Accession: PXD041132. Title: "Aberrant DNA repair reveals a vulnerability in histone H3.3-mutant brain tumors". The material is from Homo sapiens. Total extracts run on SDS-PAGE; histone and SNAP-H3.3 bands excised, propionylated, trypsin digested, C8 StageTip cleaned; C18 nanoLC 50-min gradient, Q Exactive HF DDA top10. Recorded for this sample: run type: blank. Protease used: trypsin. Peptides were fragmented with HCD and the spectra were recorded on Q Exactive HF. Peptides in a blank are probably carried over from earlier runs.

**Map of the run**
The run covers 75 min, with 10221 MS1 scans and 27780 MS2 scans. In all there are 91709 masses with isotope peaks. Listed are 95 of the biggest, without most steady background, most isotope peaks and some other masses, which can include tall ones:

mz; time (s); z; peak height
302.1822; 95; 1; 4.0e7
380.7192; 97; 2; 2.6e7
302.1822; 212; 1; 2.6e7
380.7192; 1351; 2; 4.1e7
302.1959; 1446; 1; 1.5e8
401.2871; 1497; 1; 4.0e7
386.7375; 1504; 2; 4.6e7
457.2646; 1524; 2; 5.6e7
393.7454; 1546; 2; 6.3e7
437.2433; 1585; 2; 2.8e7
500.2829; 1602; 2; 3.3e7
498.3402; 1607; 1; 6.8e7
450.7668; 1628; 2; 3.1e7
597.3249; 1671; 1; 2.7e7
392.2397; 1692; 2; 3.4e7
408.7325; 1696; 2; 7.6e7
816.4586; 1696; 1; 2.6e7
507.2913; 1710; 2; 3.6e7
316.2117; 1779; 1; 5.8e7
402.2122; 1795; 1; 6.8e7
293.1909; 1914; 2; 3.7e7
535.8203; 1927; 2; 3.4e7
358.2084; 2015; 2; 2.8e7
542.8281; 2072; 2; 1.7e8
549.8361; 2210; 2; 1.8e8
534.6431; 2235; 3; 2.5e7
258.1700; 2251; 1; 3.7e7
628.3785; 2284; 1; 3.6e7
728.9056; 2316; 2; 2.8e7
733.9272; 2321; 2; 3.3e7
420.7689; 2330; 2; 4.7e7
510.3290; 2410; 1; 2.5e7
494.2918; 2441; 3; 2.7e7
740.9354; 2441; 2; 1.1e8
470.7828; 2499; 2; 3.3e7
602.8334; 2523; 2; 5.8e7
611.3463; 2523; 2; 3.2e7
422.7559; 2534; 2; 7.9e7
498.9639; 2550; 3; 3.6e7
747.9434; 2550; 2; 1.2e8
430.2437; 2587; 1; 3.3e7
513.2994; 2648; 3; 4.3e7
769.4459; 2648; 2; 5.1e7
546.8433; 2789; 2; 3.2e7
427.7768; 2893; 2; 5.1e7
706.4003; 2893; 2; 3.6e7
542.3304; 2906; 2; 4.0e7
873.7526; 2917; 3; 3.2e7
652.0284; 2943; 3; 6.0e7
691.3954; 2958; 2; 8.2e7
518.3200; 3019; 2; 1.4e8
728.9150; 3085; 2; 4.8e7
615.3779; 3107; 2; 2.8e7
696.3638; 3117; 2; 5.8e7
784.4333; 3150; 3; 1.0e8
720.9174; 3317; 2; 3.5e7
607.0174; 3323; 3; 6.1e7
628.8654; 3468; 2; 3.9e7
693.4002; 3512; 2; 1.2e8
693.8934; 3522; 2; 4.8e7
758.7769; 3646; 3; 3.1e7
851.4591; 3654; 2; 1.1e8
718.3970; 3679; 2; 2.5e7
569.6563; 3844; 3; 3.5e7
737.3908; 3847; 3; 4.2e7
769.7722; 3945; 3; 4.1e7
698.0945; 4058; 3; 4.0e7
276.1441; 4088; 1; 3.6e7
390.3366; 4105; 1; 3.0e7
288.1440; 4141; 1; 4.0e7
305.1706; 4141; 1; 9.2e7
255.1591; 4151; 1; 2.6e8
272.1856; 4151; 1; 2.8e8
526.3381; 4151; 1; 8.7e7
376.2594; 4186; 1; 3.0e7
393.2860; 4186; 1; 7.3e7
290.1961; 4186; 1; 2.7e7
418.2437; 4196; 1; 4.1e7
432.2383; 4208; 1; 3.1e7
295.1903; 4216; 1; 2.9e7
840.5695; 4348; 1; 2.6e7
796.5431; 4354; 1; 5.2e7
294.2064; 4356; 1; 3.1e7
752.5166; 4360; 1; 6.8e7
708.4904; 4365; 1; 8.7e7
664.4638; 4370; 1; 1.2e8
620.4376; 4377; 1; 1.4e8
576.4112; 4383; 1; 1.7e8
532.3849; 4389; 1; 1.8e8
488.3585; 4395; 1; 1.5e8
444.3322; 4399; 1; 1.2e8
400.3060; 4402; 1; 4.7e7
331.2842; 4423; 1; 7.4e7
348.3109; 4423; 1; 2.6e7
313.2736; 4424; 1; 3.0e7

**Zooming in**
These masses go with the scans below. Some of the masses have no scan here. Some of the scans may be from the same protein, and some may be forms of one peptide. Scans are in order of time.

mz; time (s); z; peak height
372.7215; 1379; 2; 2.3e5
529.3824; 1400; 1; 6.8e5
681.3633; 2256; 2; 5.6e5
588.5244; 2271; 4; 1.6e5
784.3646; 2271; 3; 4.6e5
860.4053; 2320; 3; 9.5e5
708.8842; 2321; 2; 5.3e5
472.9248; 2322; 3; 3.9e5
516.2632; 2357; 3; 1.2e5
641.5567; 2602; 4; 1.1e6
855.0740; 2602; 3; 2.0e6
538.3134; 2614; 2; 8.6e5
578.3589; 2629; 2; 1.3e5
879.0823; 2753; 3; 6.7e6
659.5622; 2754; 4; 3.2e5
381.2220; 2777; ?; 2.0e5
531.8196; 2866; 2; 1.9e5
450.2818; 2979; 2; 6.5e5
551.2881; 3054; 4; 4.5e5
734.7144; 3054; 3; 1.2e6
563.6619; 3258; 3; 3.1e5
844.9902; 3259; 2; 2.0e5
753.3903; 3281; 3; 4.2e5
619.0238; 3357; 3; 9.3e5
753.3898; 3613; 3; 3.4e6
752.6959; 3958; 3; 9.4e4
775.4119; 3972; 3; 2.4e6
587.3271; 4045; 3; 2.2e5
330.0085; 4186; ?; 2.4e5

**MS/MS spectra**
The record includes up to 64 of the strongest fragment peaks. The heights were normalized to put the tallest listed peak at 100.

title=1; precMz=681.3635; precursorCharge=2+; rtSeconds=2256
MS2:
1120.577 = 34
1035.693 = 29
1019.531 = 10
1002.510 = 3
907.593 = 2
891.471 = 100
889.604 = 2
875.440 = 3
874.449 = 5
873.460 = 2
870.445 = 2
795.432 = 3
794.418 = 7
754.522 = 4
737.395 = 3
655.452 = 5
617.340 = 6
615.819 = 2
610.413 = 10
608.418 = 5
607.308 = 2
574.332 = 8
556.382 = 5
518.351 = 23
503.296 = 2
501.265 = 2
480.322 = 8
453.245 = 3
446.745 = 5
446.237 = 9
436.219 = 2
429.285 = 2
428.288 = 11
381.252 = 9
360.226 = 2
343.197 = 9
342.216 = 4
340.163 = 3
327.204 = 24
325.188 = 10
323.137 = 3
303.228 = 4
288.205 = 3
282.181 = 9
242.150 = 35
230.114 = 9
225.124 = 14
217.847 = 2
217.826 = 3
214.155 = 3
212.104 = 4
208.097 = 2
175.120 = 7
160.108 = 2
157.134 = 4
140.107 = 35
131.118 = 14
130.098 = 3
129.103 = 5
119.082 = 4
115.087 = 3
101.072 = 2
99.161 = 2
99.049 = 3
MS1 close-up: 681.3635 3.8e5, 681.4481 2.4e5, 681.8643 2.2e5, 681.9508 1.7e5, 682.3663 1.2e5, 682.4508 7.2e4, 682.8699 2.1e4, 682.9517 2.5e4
Ion assignments:
175.120 → y1
288.205 → y2
503.296 → y4
574.332 → y5
737.395 → y6
794.418 → y7
891.471 → y8
446.237 → y8^2
1019.531 → y9
1120.577 → y10
242.150 → b2
343.197 → b3
873.460 → y8-H2O
874.449 → y8-NH3
1002.510 → y9-NH3
501.265 → y9-H2O^2
615.819 → y11-H2O^2
225.124 → b2-NH3
325.188 → b3-H2O
453.245 → b4-H2O
214.155 → a2
212.104 → QT-H2O internal
230.114 → QT internal
101.072 → imm. Q
Candidates:
- IQTQPGYANTLR (prob. 99%)
From: Solute carrier family 25 member 3 (SLC25A3, Q00325)

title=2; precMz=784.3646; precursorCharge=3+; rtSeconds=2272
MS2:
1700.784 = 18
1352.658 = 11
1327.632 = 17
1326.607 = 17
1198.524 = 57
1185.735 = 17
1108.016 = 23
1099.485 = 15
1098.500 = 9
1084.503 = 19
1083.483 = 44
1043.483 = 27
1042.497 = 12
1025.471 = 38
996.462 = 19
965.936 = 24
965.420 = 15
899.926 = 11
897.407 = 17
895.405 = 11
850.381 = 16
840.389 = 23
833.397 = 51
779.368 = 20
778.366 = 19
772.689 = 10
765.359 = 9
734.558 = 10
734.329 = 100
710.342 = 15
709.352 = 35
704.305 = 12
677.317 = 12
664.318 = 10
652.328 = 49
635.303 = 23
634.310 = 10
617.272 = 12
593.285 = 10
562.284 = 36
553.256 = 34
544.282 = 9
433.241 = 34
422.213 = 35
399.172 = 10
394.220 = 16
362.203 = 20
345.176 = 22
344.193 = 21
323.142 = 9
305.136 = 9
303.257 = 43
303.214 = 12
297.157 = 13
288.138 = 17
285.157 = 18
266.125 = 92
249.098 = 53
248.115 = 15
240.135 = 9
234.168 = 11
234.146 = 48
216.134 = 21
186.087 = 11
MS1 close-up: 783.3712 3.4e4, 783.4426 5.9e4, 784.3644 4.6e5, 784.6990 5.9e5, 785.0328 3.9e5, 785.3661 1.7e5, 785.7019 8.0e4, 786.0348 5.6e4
Ion assignments:
234.146 → y2
362.203 → y3
433.241 → y4
562.284 → y5
677.317 → y6
734.329 → y7
833.397 → y8
996.462 → y9
1083.483 → y10
1198.524 → y11
1326.607 → y12
850.381 → y16^2
899.926 → y17^2
965.420 → y18^2
1043.483 → y20^2
266.125 → b2
323.142 → b3
422.213 → b4
553.256 → b5
652.328 → b6
709.352 → b7
840.389 → b8
897.407 → b9
1025.471 → b10
895.405 → b17^2
216.134 → y2-H2O
344.193 → y3-H2O
345.176 → y3-NH3
544.282 → y5-H2O
1098.500 → y21-H2O^2
248.115 → b2-H2O
249.098 → b2-NH3
305.136 → b3-H2O
634.310 → b6-H2O
635.303 → b6-NH3
394.220 → a4
778.366 → precursor-H2O^3
186.087 → QG internal
285.157 → QGV internal
288.138 → GVM internal
Candidates:
- HQGVMVGMGQKDSYVGDEAQSK (prob. 99%)
From: Actin, cytoplasmic 2 (ACTG1, P63261) (or a close relative)

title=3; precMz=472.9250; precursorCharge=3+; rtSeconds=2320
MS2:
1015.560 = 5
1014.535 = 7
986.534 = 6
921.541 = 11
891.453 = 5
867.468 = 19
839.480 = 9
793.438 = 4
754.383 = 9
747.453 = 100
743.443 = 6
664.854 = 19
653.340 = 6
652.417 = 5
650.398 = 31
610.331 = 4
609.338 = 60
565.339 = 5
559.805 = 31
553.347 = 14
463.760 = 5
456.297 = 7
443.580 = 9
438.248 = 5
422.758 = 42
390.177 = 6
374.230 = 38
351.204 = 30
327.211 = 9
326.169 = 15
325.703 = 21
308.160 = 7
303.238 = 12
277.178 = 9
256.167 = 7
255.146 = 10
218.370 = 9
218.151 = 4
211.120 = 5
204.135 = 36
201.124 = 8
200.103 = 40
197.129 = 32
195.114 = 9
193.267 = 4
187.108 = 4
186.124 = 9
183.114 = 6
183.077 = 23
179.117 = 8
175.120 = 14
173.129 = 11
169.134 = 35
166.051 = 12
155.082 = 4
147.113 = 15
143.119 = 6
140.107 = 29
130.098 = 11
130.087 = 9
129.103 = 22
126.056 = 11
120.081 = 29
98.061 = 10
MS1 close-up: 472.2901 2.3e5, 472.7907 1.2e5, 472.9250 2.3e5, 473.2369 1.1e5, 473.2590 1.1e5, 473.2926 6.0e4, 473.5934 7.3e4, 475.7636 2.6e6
Ion assignments:
147.113 → y1
204.135 → y2
351.204 → y3
565.339 → y5
891.453 → y9
559.805 → y11^2
609.338 → y12^2
200.103 → b2
129.103 → y1-H2O
130.087 → y1-NH3
186.124 → y2-H2O
187.108 → y2-NH3
664.854 → y13-NH3^2
183.077 → b2-NH3
255.146 → b5-NH3^2
120.081 → imm. F
Candidates:
- AQVARPGGDTIFGK (prob. 99%)
From: Adenosine 5'-monophosphoramidase HINT1 (HINT1, P49773)

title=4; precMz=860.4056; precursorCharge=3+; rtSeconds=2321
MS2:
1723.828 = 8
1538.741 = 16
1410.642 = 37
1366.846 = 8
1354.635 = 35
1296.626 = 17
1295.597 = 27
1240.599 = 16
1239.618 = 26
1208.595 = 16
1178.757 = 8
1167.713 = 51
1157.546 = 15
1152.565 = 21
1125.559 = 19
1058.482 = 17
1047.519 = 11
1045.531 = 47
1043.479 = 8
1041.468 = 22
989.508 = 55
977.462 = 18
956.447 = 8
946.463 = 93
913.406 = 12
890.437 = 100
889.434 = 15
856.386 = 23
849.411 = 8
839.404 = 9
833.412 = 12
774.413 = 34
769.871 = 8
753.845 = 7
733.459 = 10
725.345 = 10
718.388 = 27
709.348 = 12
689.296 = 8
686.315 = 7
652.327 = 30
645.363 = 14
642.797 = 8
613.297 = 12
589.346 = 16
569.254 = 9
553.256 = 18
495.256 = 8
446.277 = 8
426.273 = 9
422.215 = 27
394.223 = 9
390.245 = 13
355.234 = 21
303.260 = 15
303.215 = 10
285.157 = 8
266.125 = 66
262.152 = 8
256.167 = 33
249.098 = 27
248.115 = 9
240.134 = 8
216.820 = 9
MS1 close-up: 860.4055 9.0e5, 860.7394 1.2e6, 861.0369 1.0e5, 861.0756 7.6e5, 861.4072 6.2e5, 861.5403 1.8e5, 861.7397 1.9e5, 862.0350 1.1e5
Relative to scan 2, this peptide measures about 228.12 Da heavier. Recurring here: that scan's b2, b4, b5, b6 and b7. Moved by the same mass, divided by the ion's charge: scan 2's y20^2 to 1157.546 (y21^2 here).
Ion assignments:
303.215 → y2
390.245 → y3
589.346 → y5
718.388 → y6
833.412 → y7
890.437 → y8
989.508 → y9
495.256 → y9^2
1152.565 → y10
1239.618 → y11
1354.635 → y12
1538.741 → y13
769.871 → y13^2
1723.828 → y15
1157.546 → y21^2
266.125 → b2
422.215 → b4
553.256 → b5
652.327 → b6
709.348 → b7
856.386 → b8
913.406 → b9
1041.468 → b10
613.297 → b11^2
248.115 → b2-H2O
249.098 → b2-NH3
849.411 → b9-CH4SO
977.462 → b10-CH4SO
394.223 → a4
285.157 → QGV internal
Candidates:
- HQGVMVGM(ox)GQK(prop)DSYVGDEAQSKR (prob. 65%)
- HQGVM(ox)VGMGQK(prop)DSYVGDEAQSKR (prob. 25%)
The fragments leave the site open.
From: Actin, cytoplasmic 2 (ACTG1, P63261) (or a close relative)

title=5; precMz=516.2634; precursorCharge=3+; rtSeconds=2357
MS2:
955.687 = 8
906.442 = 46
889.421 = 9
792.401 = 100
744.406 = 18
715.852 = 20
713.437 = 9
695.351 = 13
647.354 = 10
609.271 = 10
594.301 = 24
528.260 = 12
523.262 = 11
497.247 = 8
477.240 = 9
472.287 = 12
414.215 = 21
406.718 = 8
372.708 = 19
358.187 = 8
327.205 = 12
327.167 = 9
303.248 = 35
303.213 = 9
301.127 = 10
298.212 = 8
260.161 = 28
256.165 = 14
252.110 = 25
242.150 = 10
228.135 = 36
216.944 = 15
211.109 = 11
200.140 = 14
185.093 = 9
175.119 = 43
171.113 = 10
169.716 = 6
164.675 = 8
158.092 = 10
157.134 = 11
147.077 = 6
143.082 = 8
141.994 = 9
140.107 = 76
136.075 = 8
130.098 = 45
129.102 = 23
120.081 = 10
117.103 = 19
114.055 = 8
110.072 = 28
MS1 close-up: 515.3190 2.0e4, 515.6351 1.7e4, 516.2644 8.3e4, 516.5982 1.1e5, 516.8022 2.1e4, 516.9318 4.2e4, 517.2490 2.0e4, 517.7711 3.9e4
Ion assignments:
175.119 → y1
523.262 → y4
594.301 → y5
695.351 → y6
792.401 → y7
906.442 → y8
228.135 → b2
477.240 → b8^2
158.092 → y1-NH3
889.421 → y8-NH3
715.852 → y12-NH3^2
211.109 → b2-NH3
200.140 → a2
242.150 → QI internal
252.110 → HN internal
414.215 → IYH internal
528.260 → IYHN internal
110.072 → imm. H
120.081 → imm. F
136.075 → imm. Y
Candidates:
- VQIYHNPTANSFR (prob. 99%)
From: Vasodilator-stimulated phosphoprotein (VASP, P50552)

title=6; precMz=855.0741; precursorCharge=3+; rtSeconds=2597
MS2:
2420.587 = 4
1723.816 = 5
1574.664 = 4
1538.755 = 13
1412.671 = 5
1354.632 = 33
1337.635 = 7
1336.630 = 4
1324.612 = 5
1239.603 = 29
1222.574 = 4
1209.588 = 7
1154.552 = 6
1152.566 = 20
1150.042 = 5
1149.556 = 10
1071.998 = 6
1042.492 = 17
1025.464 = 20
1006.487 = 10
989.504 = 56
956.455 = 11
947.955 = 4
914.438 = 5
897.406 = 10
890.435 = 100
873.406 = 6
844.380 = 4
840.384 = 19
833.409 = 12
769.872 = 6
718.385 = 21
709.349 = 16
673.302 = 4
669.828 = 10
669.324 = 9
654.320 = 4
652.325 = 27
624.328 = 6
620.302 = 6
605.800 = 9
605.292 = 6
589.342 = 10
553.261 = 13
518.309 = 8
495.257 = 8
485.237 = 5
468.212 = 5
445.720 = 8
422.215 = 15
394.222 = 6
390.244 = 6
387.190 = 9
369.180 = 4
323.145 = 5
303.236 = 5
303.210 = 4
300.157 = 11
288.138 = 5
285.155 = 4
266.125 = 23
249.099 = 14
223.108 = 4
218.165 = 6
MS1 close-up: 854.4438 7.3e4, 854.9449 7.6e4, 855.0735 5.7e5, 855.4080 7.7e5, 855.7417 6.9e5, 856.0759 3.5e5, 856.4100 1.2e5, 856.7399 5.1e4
Compared with scan 2, this peptide measures about 212.13 Da heavier. Recurring here: that scan's b3, b4, b5, b6, b7, b8, b9 and b10. Moved by the same mass, divided by the ion's charge: scan 2's y12 to 1538.755 (y13 here), y16^2 to 956.455 (y17^2 here), y20^2 to 1149.556 (y21^2 here).
Ion assignments:
303.210 → y2
390.244 → y3
518.309 → y4
589.342 → y5
718.385 → y6
833.409 → y7
890.435 → y8
445.720 → y8^2
989.504 → y9
495.257 → y9^2
1152.566 → y10
1239.603 → y11
620.302 → y11^2
1354.632 → y12
1538.755 → y13
769.872 → y13^2
1723.816 → y15
956.455 → y17^2
1149.556 → y21^2
266.125 → b2
323.145 → b3
422.215 → b4
553.261 → b5
652.325 → b6
709.349 → b7
840.384 → b8
897.406 → b9
1025.464 → b10
1209.588 → b11
605.292 → b11^2
1324.612 → b12
873.406 → y8-NH3
1222.574 → y11-NH3
1336.630 → y12-H2O
249.099 → b2-NH3
394.222 → a4
624.328 → a6
285.155 → QGV internal
288.138 → GVM internal
300.157 → K(prop)D internal
369.180 → K(prop)DS-H2O internal
387.190 → K(prop)DS internal
485.237 → GQK(prop)D internal
605.800 → b11^2+i
Candidates:
- HQGVMVGMGQK(prop)DSYVGDEAQSKR (prob. 90%)
From: Actin, cytoplasmic 2 (ACTG1, P63261) (or a close relative)

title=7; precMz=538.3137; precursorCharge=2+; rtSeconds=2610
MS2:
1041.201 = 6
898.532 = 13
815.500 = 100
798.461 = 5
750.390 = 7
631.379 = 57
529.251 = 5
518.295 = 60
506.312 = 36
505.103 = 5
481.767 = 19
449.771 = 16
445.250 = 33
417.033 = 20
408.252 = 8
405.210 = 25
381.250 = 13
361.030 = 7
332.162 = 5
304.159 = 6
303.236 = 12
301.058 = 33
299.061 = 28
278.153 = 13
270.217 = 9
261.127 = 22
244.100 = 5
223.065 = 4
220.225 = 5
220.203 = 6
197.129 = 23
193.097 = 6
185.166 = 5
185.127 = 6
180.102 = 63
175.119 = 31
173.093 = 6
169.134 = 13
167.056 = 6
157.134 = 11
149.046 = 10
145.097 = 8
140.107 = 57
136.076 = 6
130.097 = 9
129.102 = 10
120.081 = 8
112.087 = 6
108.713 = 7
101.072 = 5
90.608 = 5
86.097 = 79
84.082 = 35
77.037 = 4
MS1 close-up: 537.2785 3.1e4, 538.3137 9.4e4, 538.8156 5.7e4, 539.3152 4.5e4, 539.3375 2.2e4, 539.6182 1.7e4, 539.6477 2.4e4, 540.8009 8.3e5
Ion assignments:
175.119 → y1
304.159 → y2
405.210 → y3
518.295 → y4
631.379 → y5
815.500 → y6
408.252 → y6^2
481.767 → y7^2
261.127 → b2
445.250 → b3
898.532 → y7-CH4SO
449.771 → y7-CH4SO^2
197.129 → b2-CH4SO
381.250 → b3-CH4SO
506.312 → precursor-CH4SO^2
332.162 → M(ox)K(prop) internal
86.097 → imm. L/I
112.087 → imm. R-NH3
Candidates:
- LM(ox)K(prop)ILTER (prob. 90%)
From: Actin, cytoplasmic 2 (ACTG1, P63261) (or a close relative)

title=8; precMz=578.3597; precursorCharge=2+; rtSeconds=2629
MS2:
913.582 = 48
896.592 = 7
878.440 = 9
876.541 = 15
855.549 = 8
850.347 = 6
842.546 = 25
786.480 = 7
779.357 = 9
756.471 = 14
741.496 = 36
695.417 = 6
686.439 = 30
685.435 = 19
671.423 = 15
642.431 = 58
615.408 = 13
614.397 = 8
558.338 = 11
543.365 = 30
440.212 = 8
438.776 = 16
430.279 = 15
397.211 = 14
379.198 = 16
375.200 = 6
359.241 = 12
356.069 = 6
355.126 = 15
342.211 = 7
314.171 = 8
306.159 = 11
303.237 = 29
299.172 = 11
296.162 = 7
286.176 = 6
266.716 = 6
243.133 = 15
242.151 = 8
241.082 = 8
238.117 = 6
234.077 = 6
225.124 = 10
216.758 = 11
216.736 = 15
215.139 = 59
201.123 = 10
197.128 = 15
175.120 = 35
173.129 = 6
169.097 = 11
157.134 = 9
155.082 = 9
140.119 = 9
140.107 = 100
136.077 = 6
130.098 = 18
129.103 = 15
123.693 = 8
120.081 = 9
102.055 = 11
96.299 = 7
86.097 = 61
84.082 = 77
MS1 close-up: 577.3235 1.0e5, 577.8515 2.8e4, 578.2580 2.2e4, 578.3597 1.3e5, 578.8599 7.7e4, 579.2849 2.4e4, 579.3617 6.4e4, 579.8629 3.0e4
Ion assignments:
175.120 → y1
359.241 → y2
543.365 → y3
642.431 → y4
741.496 → y5
842.546 → y6
913.582 → y7
243.133 → b2
314.171 → b3
342.211 → y2-NH3
225.124 → b2-H2O
296.162 → b3-H2O
397.211 → b4-H2O
102.055 → a1
215.139 → a2
286.176 → a3
86.097 → imm. L/I
Candidates:
- EIATVVK(prop)K(prop)R (prob. 90%)
From: Aspartate aminotransferase, mitochondrial (GOT2, P00505)

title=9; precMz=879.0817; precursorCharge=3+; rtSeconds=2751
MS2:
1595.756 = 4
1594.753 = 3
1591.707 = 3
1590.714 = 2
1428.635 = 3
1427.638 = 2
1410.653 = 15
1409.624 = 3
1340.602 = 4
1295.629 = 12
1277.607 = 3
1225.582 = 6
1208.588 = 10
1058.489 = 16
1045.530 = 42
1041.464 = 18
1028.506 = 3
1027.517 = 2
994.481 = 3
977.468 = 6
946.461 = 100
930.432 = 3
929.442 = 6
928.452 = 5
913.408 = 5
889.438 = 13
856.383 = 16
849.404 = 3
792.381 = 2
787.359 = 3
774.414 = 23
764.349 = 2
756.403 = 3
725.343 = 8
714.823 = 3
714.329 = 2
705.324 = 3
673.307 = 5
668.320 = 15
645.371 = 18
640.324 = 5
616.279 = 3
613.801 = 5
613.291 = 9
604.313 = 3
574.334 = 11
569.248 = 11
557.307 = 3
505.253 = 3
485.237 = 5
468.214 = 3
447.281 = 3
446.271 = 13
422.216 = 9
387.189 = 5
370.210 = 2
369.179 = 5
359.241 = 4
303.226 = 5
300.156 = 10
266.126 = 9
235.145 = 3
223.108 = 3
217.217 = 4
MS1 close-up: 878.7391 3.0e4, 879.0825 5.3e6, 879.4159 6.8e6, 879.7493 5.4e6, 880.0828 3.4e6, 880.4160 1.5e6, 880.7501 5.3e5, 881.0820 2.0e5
Ion assignments:
359.241 → y2
446.271 → y3
574.334 → y4
645.371 → y5
774.414 → y6
889.438 → y7
946.461 → y8
1045.530 → y9
1208.588 → y10
1295.629 → y11
1410.653 → y12
1594.753 → y13
266.126 → b2
422.216 → b4
569.248 → b5
668.320 → b6
725.343 → b7
856.383 → b8
913.408 → b9
1041.464 → b10
1225.582 → b11
613.291 → b11^2
1340.602 → b12
1427.638 → b13
714.329 → b13^2
1590.714 → b14
557.307 → y4-NH3
756.403 → y6-H2O
928.452 → y8-H2O
929.442 → y8-NH3
1027.517 → y9-H2O
1028.506 → y9-NH3
1277.607 → y11-H2O
505.253 → b5-CH4SO
792.381 → b8-CH4SO
849.404 → b9-CH4SO
977.468 → b10-CH4SO
1409.624 → b13-H2O
705.324 → b13-H2O^2
640.324 → a6
300.156 → K(prop)D internal
369.179 → K(prop)DS-H2O internal
370.210 → GQK(prop) internal
387.189 → K(prop)DS internal
485.237 → GQK(prop)D internal
1428.635 → b13+i
1591.707 → b14+i
1595.756 → y13+i
Candidates:
- HQGVM(ox)VGMGQK(prop)DSYVGDEAQSK(prop)R (prob. 90%)
From: Actin, cytoplasmic 2 (ACTG1, P63261) (or a close relative)

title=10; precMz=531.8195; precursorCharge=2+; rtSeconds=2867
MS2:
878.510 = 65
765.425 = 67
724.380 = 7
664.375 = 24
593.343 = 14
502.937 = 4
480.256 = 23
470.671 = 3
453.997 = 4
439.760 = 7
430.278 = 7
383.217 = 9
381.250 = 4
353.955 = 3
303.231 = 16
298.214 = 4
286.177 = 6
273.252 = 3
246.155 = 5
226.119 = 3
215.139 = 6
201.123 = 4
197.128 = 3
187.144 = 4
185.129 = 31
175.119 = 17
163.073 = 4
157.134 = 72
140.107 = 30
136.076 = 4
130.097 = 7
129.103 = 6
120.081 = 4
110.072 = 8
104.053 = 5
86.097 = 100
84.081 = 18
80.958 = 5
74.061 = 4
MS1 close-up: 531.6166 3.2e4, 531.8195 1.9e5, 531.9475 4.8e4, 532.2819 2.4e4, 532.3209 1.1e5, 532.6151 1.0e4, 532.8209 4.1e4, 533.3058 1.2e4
Ion assignments:
175.119 → y1
246.155 → y2
480.256 → y4
664.375 → y5
765.425 → y6
383.217 → y6^2
878.510 → y7
439.760 → y7^2
185.129 → b2
298.214 → b3
381.250 → b4-H2O
157.134 → a2
187.144 → IT-CO internal
197.128 → IT-H2O internal
215.139 → IT internal
286.177 → TK(prop) internal
74.061 → imm. T
86.097 → imm. L/I
120.081 → imm. F
Candidates:
- AIITK(prop)SFAR (prob. 90%)
From: Aconitate hydratase, mitochondrial (ACO2, Q99798)

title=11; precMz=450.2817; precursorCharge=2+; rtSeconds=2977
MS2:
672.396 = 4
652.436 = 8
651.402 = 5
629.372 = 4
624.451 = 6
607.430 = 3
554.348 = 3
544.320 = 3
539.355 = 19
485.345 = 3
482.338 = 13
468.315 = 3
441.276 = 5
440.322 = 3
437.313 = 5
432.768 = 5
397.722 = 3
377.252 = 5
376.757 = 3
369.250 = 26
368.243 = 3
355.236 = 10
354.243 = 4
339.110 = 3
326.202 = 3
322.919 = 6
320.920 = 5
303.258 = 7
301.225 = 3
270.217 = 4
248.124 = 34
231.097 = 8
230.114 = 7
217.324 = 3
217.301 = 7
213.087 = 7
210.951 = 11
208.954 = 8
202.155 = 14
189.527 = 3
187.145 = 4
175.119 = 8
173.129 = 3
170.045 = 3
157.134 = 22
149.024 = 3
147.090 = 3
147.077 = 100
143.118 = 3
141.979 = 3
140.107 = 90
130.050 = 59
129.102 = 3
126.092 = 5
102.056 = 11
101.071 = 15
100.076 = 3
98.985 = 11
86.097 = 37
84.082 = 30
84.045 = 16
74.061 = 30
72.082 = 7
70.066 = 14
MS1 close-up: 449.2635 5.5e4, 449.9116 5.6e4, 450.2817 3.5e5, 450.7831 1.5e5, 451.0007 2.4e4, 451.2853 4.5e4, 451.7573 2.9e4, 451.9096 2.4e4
Ion assignments:
147.077 → y1
248.124 → y2
369.250 → b2
482.338 → b3
539.355 → b4
652.436 → b5
377.252 → b6^2
130.050 → y1-NH3
230.114 → y2-H2O
231.097 → y2-NH3
368.243 → b6-H2O^2
157.134 → a1
441.276 → precursor-H2O^2
355.236 → K(prop)LG internal
74.061 → imm. T
84.045 → imm. Q-NH3
86.097 → imm. L/I
101.071 → imm. Q
Candidates:
- K(prop)K(prop)LGLTQ (prob. 80%)
- (prop)-KK(prop)LGLTQ (prob. 5%)
The fragments leave the site open.
From: Solute carrier family 25 member 3 (SLC25A3, Q00325)

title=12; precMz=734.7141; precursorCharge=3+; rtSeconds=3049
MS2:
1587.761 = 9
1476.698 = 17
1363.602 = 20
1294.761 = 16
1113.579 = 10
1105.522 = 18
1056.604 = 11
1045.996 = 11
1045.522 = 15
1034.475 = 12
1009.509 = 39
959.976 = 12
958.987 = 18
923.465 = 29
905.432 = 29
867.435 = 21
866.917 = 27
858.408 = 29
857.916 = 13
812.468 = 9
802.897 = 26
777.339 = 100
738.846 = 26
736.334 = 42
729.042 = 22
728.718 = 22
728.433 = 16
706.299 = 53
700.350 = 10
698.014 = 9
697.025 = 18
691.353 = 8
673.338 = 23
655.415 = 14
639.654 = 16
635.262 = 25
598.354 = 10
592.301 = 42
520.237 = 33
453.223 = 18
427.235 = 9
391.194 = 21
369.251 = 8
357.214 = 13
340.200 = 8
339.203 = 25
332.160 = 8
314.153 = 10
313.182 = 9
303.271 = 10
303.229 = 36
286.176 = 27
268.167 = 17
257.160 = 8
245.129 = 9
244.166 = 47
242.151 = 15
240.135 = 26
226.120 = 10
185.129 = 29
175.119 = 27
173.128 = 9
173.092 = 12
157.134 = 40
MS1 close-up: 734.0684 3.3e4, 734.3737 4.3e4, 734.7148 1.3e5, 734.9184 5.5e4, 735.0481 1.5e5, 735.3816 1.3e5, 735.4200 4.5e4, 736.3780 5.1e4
Ion assignments:
175.119 → y1
391.194 → y3
520.237 → y4
635.262 → y5
706.299 → y6
777.339 → y7
905.432 → y8
453.223 → y8^2
1034.475 → y9
1105.522 → y10
1363.602 → y12
1476.698 → y13
738.846 → y13^2
802.897 → y14^2
866.917 → y15^2
923.465 → y16^2
958.987 → y17^2
639.654 → y17^3
1009.509 → y18^2
673.338 → y18^3
185.129 → b2
286.176 → b3
357.214 → b4
598.354 → b6
1587.761 → y14-NH3
857.916 → y15-H2O^2
858.408 → y15-NH3^2
268.167 → b3-H2O
339.203 → b4-H2O
157.134 → a2
728.718 → precursor-H2O^3
729.042 → precursor-NH3^3
173.092 → AT internal
242.151 → LQ internal
257.160 → QK internal
Candidates:
- LATALQKLEEAEKAADESER (prob. 99%)
From: Tropomyosin alpha-1 chain (TPM1, P09493) (or a close relative)

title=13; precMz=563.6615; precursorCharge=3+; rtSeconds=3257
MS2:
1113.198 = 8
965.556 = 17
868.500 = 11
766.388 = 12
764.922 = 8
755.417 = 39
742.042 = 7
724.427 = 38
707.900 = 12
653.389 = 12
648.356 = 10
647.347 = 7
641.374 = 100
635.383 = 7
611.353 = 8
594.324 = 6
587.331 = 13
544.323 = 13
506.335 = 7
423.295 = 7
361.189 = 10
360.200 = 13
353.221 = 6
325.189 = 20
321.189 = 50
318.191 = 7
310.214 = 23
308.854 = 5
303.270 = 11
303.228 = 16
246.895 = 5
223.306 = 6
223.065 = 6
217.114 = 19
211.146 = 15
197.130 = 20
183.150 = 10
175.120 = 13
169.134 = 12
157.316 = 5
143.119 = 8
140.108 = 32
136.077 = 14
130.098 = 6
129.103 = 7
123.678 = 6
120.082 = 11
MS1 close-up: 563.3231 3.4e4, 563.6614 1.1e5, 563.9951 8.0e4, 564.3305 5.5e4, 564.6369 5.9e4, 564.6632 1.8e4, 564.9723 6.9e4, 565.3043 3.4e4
Ion assignments:
175.120 → y1
360.200 → y3
544.323 → y4
641.374 → y5
321.189 → y5^2
755.417 → y6
868.500 → y7
965.556 → y8
197.130 → b2
310.214 → b3
423.295 → b4
653.389 → b6
724.427 → b7
506.335 → b5-H2O
635.383 → b6-H2O
169.134 → a2
183.150 → PL-CO internal
211.146 → PL internal
325.189 → PLN internal
353.221 → PK(prop)A internal
Candidates:
- PVLLTEAPLNPK(prop)ANR (prob. 90%)
From: Actin, cytoplasmic 2 (ACTG1, P63261) (or a close relative)

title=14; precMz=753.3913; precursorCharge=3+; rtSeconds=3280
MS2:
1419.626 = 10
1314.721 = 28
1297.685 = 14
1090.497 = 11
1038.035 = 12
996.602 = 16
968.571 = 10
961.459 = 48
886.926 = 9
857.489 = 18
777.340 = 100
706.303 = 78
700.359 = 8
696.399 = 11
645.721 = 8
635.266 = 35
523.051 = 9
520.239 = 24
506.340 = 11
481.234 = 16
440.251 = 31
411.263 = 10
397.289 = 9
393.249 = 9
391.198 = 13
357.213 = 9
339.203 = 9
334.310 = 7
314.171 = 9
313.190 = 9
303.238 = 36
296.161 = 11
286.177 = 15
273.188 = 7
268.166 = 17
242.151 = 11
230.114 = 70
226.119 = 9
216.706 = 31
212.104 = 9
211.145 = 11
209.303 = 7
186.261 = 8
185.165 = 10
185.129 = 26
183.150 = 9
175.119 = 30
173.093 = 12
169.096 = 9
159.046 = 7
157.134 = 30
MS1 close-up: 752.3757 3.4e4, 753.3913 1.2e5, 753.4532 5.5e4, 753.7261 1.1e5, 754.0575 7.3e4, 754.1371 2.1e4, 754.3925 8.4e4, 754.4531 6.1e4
Against scan 12, the neutral mass is about 56.03 Da heavier. Recurring here: that scan's b3, b4, y1, y3, y4, y5, y6 and y7. Shifted by that mass, divided by the ion's charge: scan 12's y8 to 961.459, y8^2 to 481.234, y9 to 1090.497, y12 to 1419.626.
Ion assignments:
175.119 → y1
391.198 → y3
520.239 → y4
635.266 → y5
706.303 → y6
777.340 → y7
961.459 → y8
481.234 → y8^2
1090.497 → y9
1419.626 → y12
185.129 → b2
286.177 → b3
357.213 → b4
968.571 → b9
1297.685 → b12
268.166 → b3-H2O
339.203 → b4-H2O
411.263 → b8-H2O^2
157.134 → a2
173.093 → AT internal
242.151 → LQ internal
296.161 → EK(prop)-H2O internal
313.190 → ALQ internal
314.171 → EK(prop) internal
Candidates:
- LATALQKLEEAEK(prop)AADESER (prob. 90%)
From: Tropomyosin alpha-1 chain (TPM1, P09493) (or a close relative)

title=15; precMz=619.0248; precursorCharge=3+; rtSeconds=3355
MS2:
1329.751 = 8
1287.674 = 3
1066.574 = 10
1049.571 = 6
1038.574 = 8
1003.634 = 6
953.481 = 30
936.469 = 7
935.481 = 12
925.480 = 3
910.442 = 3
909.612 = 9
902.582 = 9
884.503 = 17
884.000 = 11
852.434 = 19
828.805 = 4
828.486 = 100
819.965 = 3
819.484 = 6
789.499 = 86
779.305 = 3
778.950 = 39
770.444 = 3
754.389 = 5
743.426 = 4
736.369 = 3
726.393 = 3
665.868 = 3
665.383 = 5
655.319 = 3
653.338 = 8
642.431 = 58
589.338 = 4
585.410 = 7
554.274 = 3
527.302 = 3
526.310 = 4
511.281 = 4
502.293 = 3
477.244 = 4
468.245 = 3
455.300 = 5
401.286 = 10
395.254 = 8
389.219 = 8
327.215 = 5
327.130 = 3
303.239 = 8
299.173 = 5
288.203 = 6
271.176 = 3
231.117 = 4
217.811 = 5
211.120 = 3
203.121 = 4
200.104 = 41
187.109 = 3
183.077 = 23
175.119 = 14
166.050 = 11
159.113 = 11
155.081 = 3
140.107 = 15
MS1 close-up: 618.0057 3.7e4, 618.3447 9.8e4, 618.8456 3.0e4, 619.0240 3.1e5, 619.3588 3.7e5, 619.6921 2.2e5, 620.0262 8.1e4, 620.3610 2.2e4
Compared with scan 3, this peptide measures about 438.30 Da heavier. Shared peaks include that scan's b2. Moved by the same mass: that scan's y1 to 585.410 (y4 here), y2 to 642.431 (y5 here), y3 to 789.499 (y6 here), y5 to 1003.634 (y8 here), y9 to 1329.751 (y12 here).
Ion assignments:
175.119 → y1
288.203 → y2
401.286 → y3
585.410 → y4
642.431 → y5
789.499 → y6
395.254 → y6^2
902.582 → y7
1003.634 → y8
1329.751 → y12
665.383 → y12^2
743.426 → y13^2
778.950 → y14^2
828.486 → y15^2
200.104 → b2
299.173 → b3
526.310 → b5
852.434 → b9
953.481 → b10
477.244 → b10^2
1066.574 → b11
770.444 → y14-NH3^2
819.484 → y15-H2O^2
819.965 → y15-NH3^2
884.000 → y16-NH3^2
183.077 → b2-NH3
271.176 → a3
1038.574 → a11
155.081 → PG internal
327.130 → PGGD internal
327.215 → VAR internal
389.219 → FGK(prop) internal
884.503 → y16-NH3^2+i
Candidates:
- AQVARPGGDTIFGK(prop)IIR (prob. 90%)
From: Adenosine 5'-monophosphoramidase HINT1 (HINT1, P49773)

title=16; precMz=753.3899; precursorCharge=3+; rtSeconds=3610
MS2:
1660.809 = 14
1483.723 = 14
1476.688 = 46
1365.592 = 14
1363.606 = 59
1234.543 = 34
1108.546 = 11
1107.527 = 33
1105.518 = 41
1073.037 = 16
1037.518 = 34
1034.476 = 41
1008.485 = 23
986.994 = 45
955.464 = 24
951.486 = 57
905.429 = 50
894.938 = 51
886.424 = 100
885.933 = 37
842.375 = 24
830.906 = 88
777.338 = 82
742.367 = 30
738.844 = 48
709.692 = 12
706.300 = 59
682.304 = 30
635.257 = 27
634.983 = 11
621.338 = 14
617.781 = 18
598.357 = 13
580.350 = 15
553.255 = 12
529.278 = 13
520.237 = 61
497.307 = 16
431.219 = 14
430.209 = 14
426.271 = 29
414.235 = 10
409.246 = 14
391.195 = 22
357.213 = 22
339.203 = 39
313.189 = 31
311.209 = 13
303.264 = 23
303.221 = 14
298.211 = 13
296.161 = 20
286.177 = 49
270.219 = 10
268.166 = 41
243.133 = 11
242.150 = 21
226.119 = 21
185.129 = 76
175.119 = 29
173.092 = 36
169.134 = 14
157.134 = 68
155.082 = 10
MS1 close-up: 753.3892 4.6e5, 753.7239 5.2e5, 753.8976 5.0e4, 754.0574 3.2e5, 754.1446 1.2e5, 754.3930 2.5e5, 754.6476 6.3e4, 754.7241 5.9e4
The same precursor as scan 14, but 6 min later. A modification may sit on another residue here, which would move the fragments between the two sites. Recurring here: that scan's b3, b4, y1, y3, y4, y5, y6 and y7.
Ion assignments:
175.119 → y1
391.195 → y3
520.237 → y4
635.257 → y5
706.300 → y6
777.338 → y7
905.429 → y8
1034.476 → y9
1105.518 → y10
553.255 → y10^2
1234.543 → y11
617.781 → y11^2
1363.606 → y12
682.304 → y12^2
1476.688 → y13
738.844 → y13^2
1660.809 → y14
830.906 → y14^2
894.938 → y15^2
951.486 → y16^2
986.994 → y17^2
1037.518 → y18^2
1073.037 → y19^2
185.129 → b2
286.177 → b3
357.213 → b4
598.357 → b6
885.933 → y15-H2O^2
886.424 → y15-NH3^2
268.166 → b3-H2O
339.203 → b4-H2O
580.350 → b6-H2O
157.134 → a2
155.082 → AT-H2O internal
173.092 → AT internal
242.150 → LQ internal
243.133 → LE internal
270.219 → K(prop)L-CO internal
298.211 → K(prop)L internal
313.189 → QK(prop) internal
414.235 → TALQ internal
426.271 → LQK(prop) internal
497.307 → ALQK(prop) internal
Candidates:
- LATALQK(prop)LEEAEKAADESER (prob. 90%)
From: Tropomyosin alpha-1 chain (TPM1, P09493) (or a close relative)

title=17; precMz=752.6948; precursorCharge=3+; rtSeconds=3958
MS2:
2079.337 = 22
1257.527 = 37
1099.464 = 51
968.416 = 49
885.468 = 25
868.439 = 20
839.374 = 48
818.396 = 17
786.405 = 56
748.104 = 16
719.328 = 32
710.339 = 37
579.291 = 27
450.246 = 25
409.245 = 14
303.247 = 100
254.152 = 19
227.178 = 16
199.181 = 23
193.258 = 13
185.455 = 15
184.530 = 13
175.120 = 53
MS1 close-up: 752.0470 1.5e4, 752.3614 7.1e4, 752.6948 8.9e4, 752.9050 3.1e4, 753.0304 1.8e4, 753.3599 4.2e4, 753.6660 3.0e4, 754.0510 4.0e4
Ion assignments:
175.120 → y1
450.246 → y3
579.291 → y4
710.339 → y5
839.374 → y6
968.416 → y7
1099.464 → y8
1257.527 → y10
786.405 → b7
885.468 → b8
868.439 → b8-NH3
Candidates:
- (prop)-KTLNASDVLSAMEEMEFQR isolated at M+1 (prob. 60%)
- K(prop)TLNASDVLSAMEEMEFQR isolated at M+1 (prob. 15%)
- something else (prob. 25%)
The fragments leave the site open.
From: DNA polymerase epsilon subunit 3 (POLE3, Q9NRF9), if the peptide is right

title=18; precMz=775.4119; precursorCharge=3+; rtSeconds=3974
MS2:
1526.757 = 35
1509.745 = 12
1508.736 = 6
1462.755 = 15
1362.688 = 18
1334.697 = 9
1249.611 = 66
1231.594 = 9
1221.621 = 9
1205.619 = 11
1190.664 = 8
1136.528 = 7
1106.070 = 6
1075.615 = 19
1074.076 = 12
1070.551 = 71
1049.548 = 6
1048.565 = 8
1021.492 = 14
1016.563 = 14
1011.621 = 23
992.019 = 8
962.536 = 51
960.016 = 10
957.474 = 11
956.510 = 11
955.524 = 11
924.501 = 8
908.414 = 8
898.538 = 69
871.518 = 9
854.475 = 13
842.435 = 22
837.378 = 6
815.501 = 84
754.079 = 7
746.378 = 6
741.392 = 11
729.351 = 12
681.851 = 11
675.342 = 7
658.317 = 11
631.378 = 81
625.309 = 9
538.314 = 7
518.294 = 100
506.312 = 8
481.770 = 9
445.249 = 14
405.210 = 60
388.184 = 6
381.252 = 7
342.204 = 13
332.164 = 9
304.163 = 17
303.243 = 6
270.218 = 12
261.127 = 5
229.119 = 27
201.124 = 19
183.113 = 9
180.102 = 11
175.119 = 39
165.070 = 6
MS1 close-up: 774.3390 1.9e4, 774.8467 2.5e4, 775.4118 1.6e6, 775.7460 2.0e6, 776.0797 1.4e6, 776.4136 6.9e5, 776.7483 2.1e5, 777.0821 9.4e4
Compared with scan 7, the neutral mass is about 1248.60 Da heavier. Recurring here: that scan's y1, y2, y3, y4 and y5. Shifted by that mass, divided by the ion's charge: scan 7's y7^2 to 1106.070 (y18^2 here).
Ion assignments:
175.119 → y1
304.163 → y2
405.210 → y3
518.294 → y4
631.378 → y5
992.019 → y16^2
1048.565 → y17^2
1106.070 → y18^2
229.119 → b2
342.204 → b3
741.392 → b7
854.475 → b8
955.524 → b9
1070.551 → b10
388.184 → y3-NH3
960.016 → y16-CH4SO^2
1016.563 → y17-CH4SO^2
1074.076 → y18-CH4SO^2
201.124 → a2
754.079 → precursor-CH4SO^3
261.127 → LM(ox) internal
Candidates:
- LDLAGRDLTDYLM(ox)K(lac)ILTER (prob. 75%)
- something else (prob. 25%)
From: Actin, cytoplasmic 2 (ACTG1, P63261) (or a close relative), if the peptide is right

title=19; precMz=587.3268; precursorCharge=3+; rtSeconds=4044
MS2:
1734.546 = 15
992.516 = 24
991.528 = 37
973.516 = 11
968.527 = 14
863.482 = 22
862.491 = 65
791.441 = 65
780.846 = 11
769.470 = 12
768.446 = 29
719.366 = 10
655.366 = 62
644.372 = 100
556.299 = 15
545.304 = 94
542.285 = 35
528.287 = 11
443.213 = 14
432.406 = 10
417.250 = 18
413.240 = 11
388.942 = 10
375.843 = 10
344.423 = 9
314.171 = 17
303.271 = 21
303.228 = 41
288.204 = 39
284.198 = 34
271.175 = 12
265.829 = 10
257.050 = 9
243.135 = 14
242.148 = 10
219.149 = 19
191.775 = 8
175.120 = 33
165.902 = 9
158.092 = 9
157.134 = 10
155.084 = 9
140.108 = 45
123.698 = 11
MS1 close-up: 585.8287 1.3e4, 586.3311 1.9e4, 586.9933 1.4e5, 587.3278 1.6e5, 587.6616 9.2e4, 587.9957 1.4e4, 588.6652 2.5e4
Ion assignments:
175.120 → y1
288.204 → y2
417.250 → y3
545.304 → y4
644.372 → y5
791.441 → y6
862.491 → y7
991.528 → y8
284.198 → b2
413.240 → b3
542.285 → b4
655.366 → b5
768.446 → b6
968.527 → b8
158.092 → y1-NH3
271.175 → y2-NH3
528.287 → y4-NH3
314.171 → y5-NH3^2
973.516 → y8-H2O
243.135 → EI internal
443.213 → K(prop)EE internal
556.299 → K(prop)EEI internal
Candidates:
- VK(prop)EEIIEAFVQELR isolated at M+1 (prob. 90%)
From: Vasodilator-stimulated phosphoprotein (VASP, P50552)

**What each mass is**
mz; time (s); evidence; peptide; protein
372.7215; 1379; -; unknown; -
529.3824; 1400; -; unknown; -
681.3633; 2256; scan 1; IQTQPGYANTLR; SLC25A3
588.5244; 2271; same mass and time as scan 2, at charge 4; HQGVMVGMGQKDSYVGDEAQSK; ACTG1 (or a close relative)
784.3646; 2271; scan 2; HQGVMVGMGQKDSYVGDEAQSK; ACTG1 (or a close relative)
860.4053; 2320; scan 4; HQGVMVGM(ox)GQK(prop)DSYVGDEAQSKR (site uncertain); ACTG1 (or a close relative)
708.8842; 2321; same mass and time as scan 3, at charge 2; AQVARPGGDTIFGK; HINT1
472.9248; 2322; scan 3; AQVARPGGDTIFGK; HINT1
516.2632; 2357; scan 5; VQIYHNPTANSFR; VASP
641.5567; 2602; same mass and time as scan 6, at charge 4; HQGVMVGMGQK(prop)DSYVGDEAQSKR; ACTG1 (or a close relative)
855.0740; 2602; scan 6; HQGVMVGMGQK(prop)DSYVGDEAQSKR; ACTG1 (or a close relative)
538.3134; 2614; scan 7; LM(ox)K(prop)ILTER; ACTG1 (or a close relative)
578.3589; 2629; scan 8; EIATVVK(prop)K(prop)R; GOT2
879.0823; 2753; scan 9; HQGVM(ox)VGMGQK(prop)DSYVGDEAQSK(prop)R; ACTG1 (or a close relative)
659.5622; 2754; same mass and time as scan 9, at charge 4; HQGVM(ox)VGMGQK(prop)DSYVGDEAQSK(prop)R; ACTG1 (or a close relative)
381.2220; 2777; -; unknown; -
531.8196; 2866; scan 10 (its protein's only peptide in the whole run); AIITK(prop)SFAR; ACO2 (rests on one peptide)
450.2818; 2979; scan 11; K(prop)K(prop)LGLTQ (site uncertain); SLC25A3
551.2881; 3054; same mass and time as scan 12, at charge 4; LATALQKLEEAEKAADESER; TPM1 (or a close relative)
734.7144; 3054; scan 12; LATALQKLEEAEKAADESER; TPM1 (or a close relative)
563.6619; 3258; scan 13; PVLLTEAPLNPK(prop)ANR; ACTG1 (or a close relative)
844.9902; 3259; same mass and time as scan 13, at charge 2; PVLLTEAPLNPK(prop)ANR; ACTG1 (or a close relative)
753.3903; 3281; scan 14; LATALQKLEEAEK(prop)AADESER; TPM1 (or a close relative)
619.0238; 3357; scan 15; AQVARPGGDTIFGK(prop)IIR; HINT1
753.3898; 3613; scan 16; LATALQK(prop)LEEAEKAADESER; TPM1 (or a close relative)
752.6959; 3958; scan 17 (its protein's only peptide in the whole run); (prop)-KTLNASDVLSAMEEMEFQR isolated at M+1 (uncertain); POLE3, if the peptide is right (rests on one peptide)
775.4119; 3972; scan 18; LDLAGRDLTDYLM(ox)K(lac)ILTER (uncertain); ACTG1 (or a close relative), if the peptide is right
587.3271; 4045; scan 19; VK(prop)EEIIEAFVQELR isolated at M+1; VASP
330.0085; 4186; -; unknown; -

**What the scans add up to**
- Scans 1 and 11: 2 peptides of Solute carrier family 25 member 3 (SLC25A3, Q00325). These scans cover residues 190-201 and 356-362 of its 362 residues.
- Scans 2, 4, 6, 7, 9 and 13: 4 peptides of Actin, cytoplasmic 2 (ACTG1, P63261). These scans cover residues 40-62, 102-116 and 189-196 of its 375 residues. Each could also come from a close relative. Scan 18 may belong here too.
- Scans 3 and 15: 2 peptides of Adenosine 5'-monophosphoramidase HINT1 (HINT1, P49773). These scans cover residues 8-24 of its 126 residues.
- Scans 5 and 19: 2 peptides of Vasodilator-stimulated phosphoprotein (VASP, P50552). These scans cover residues 36-48 and 362-375 of its 380 residues.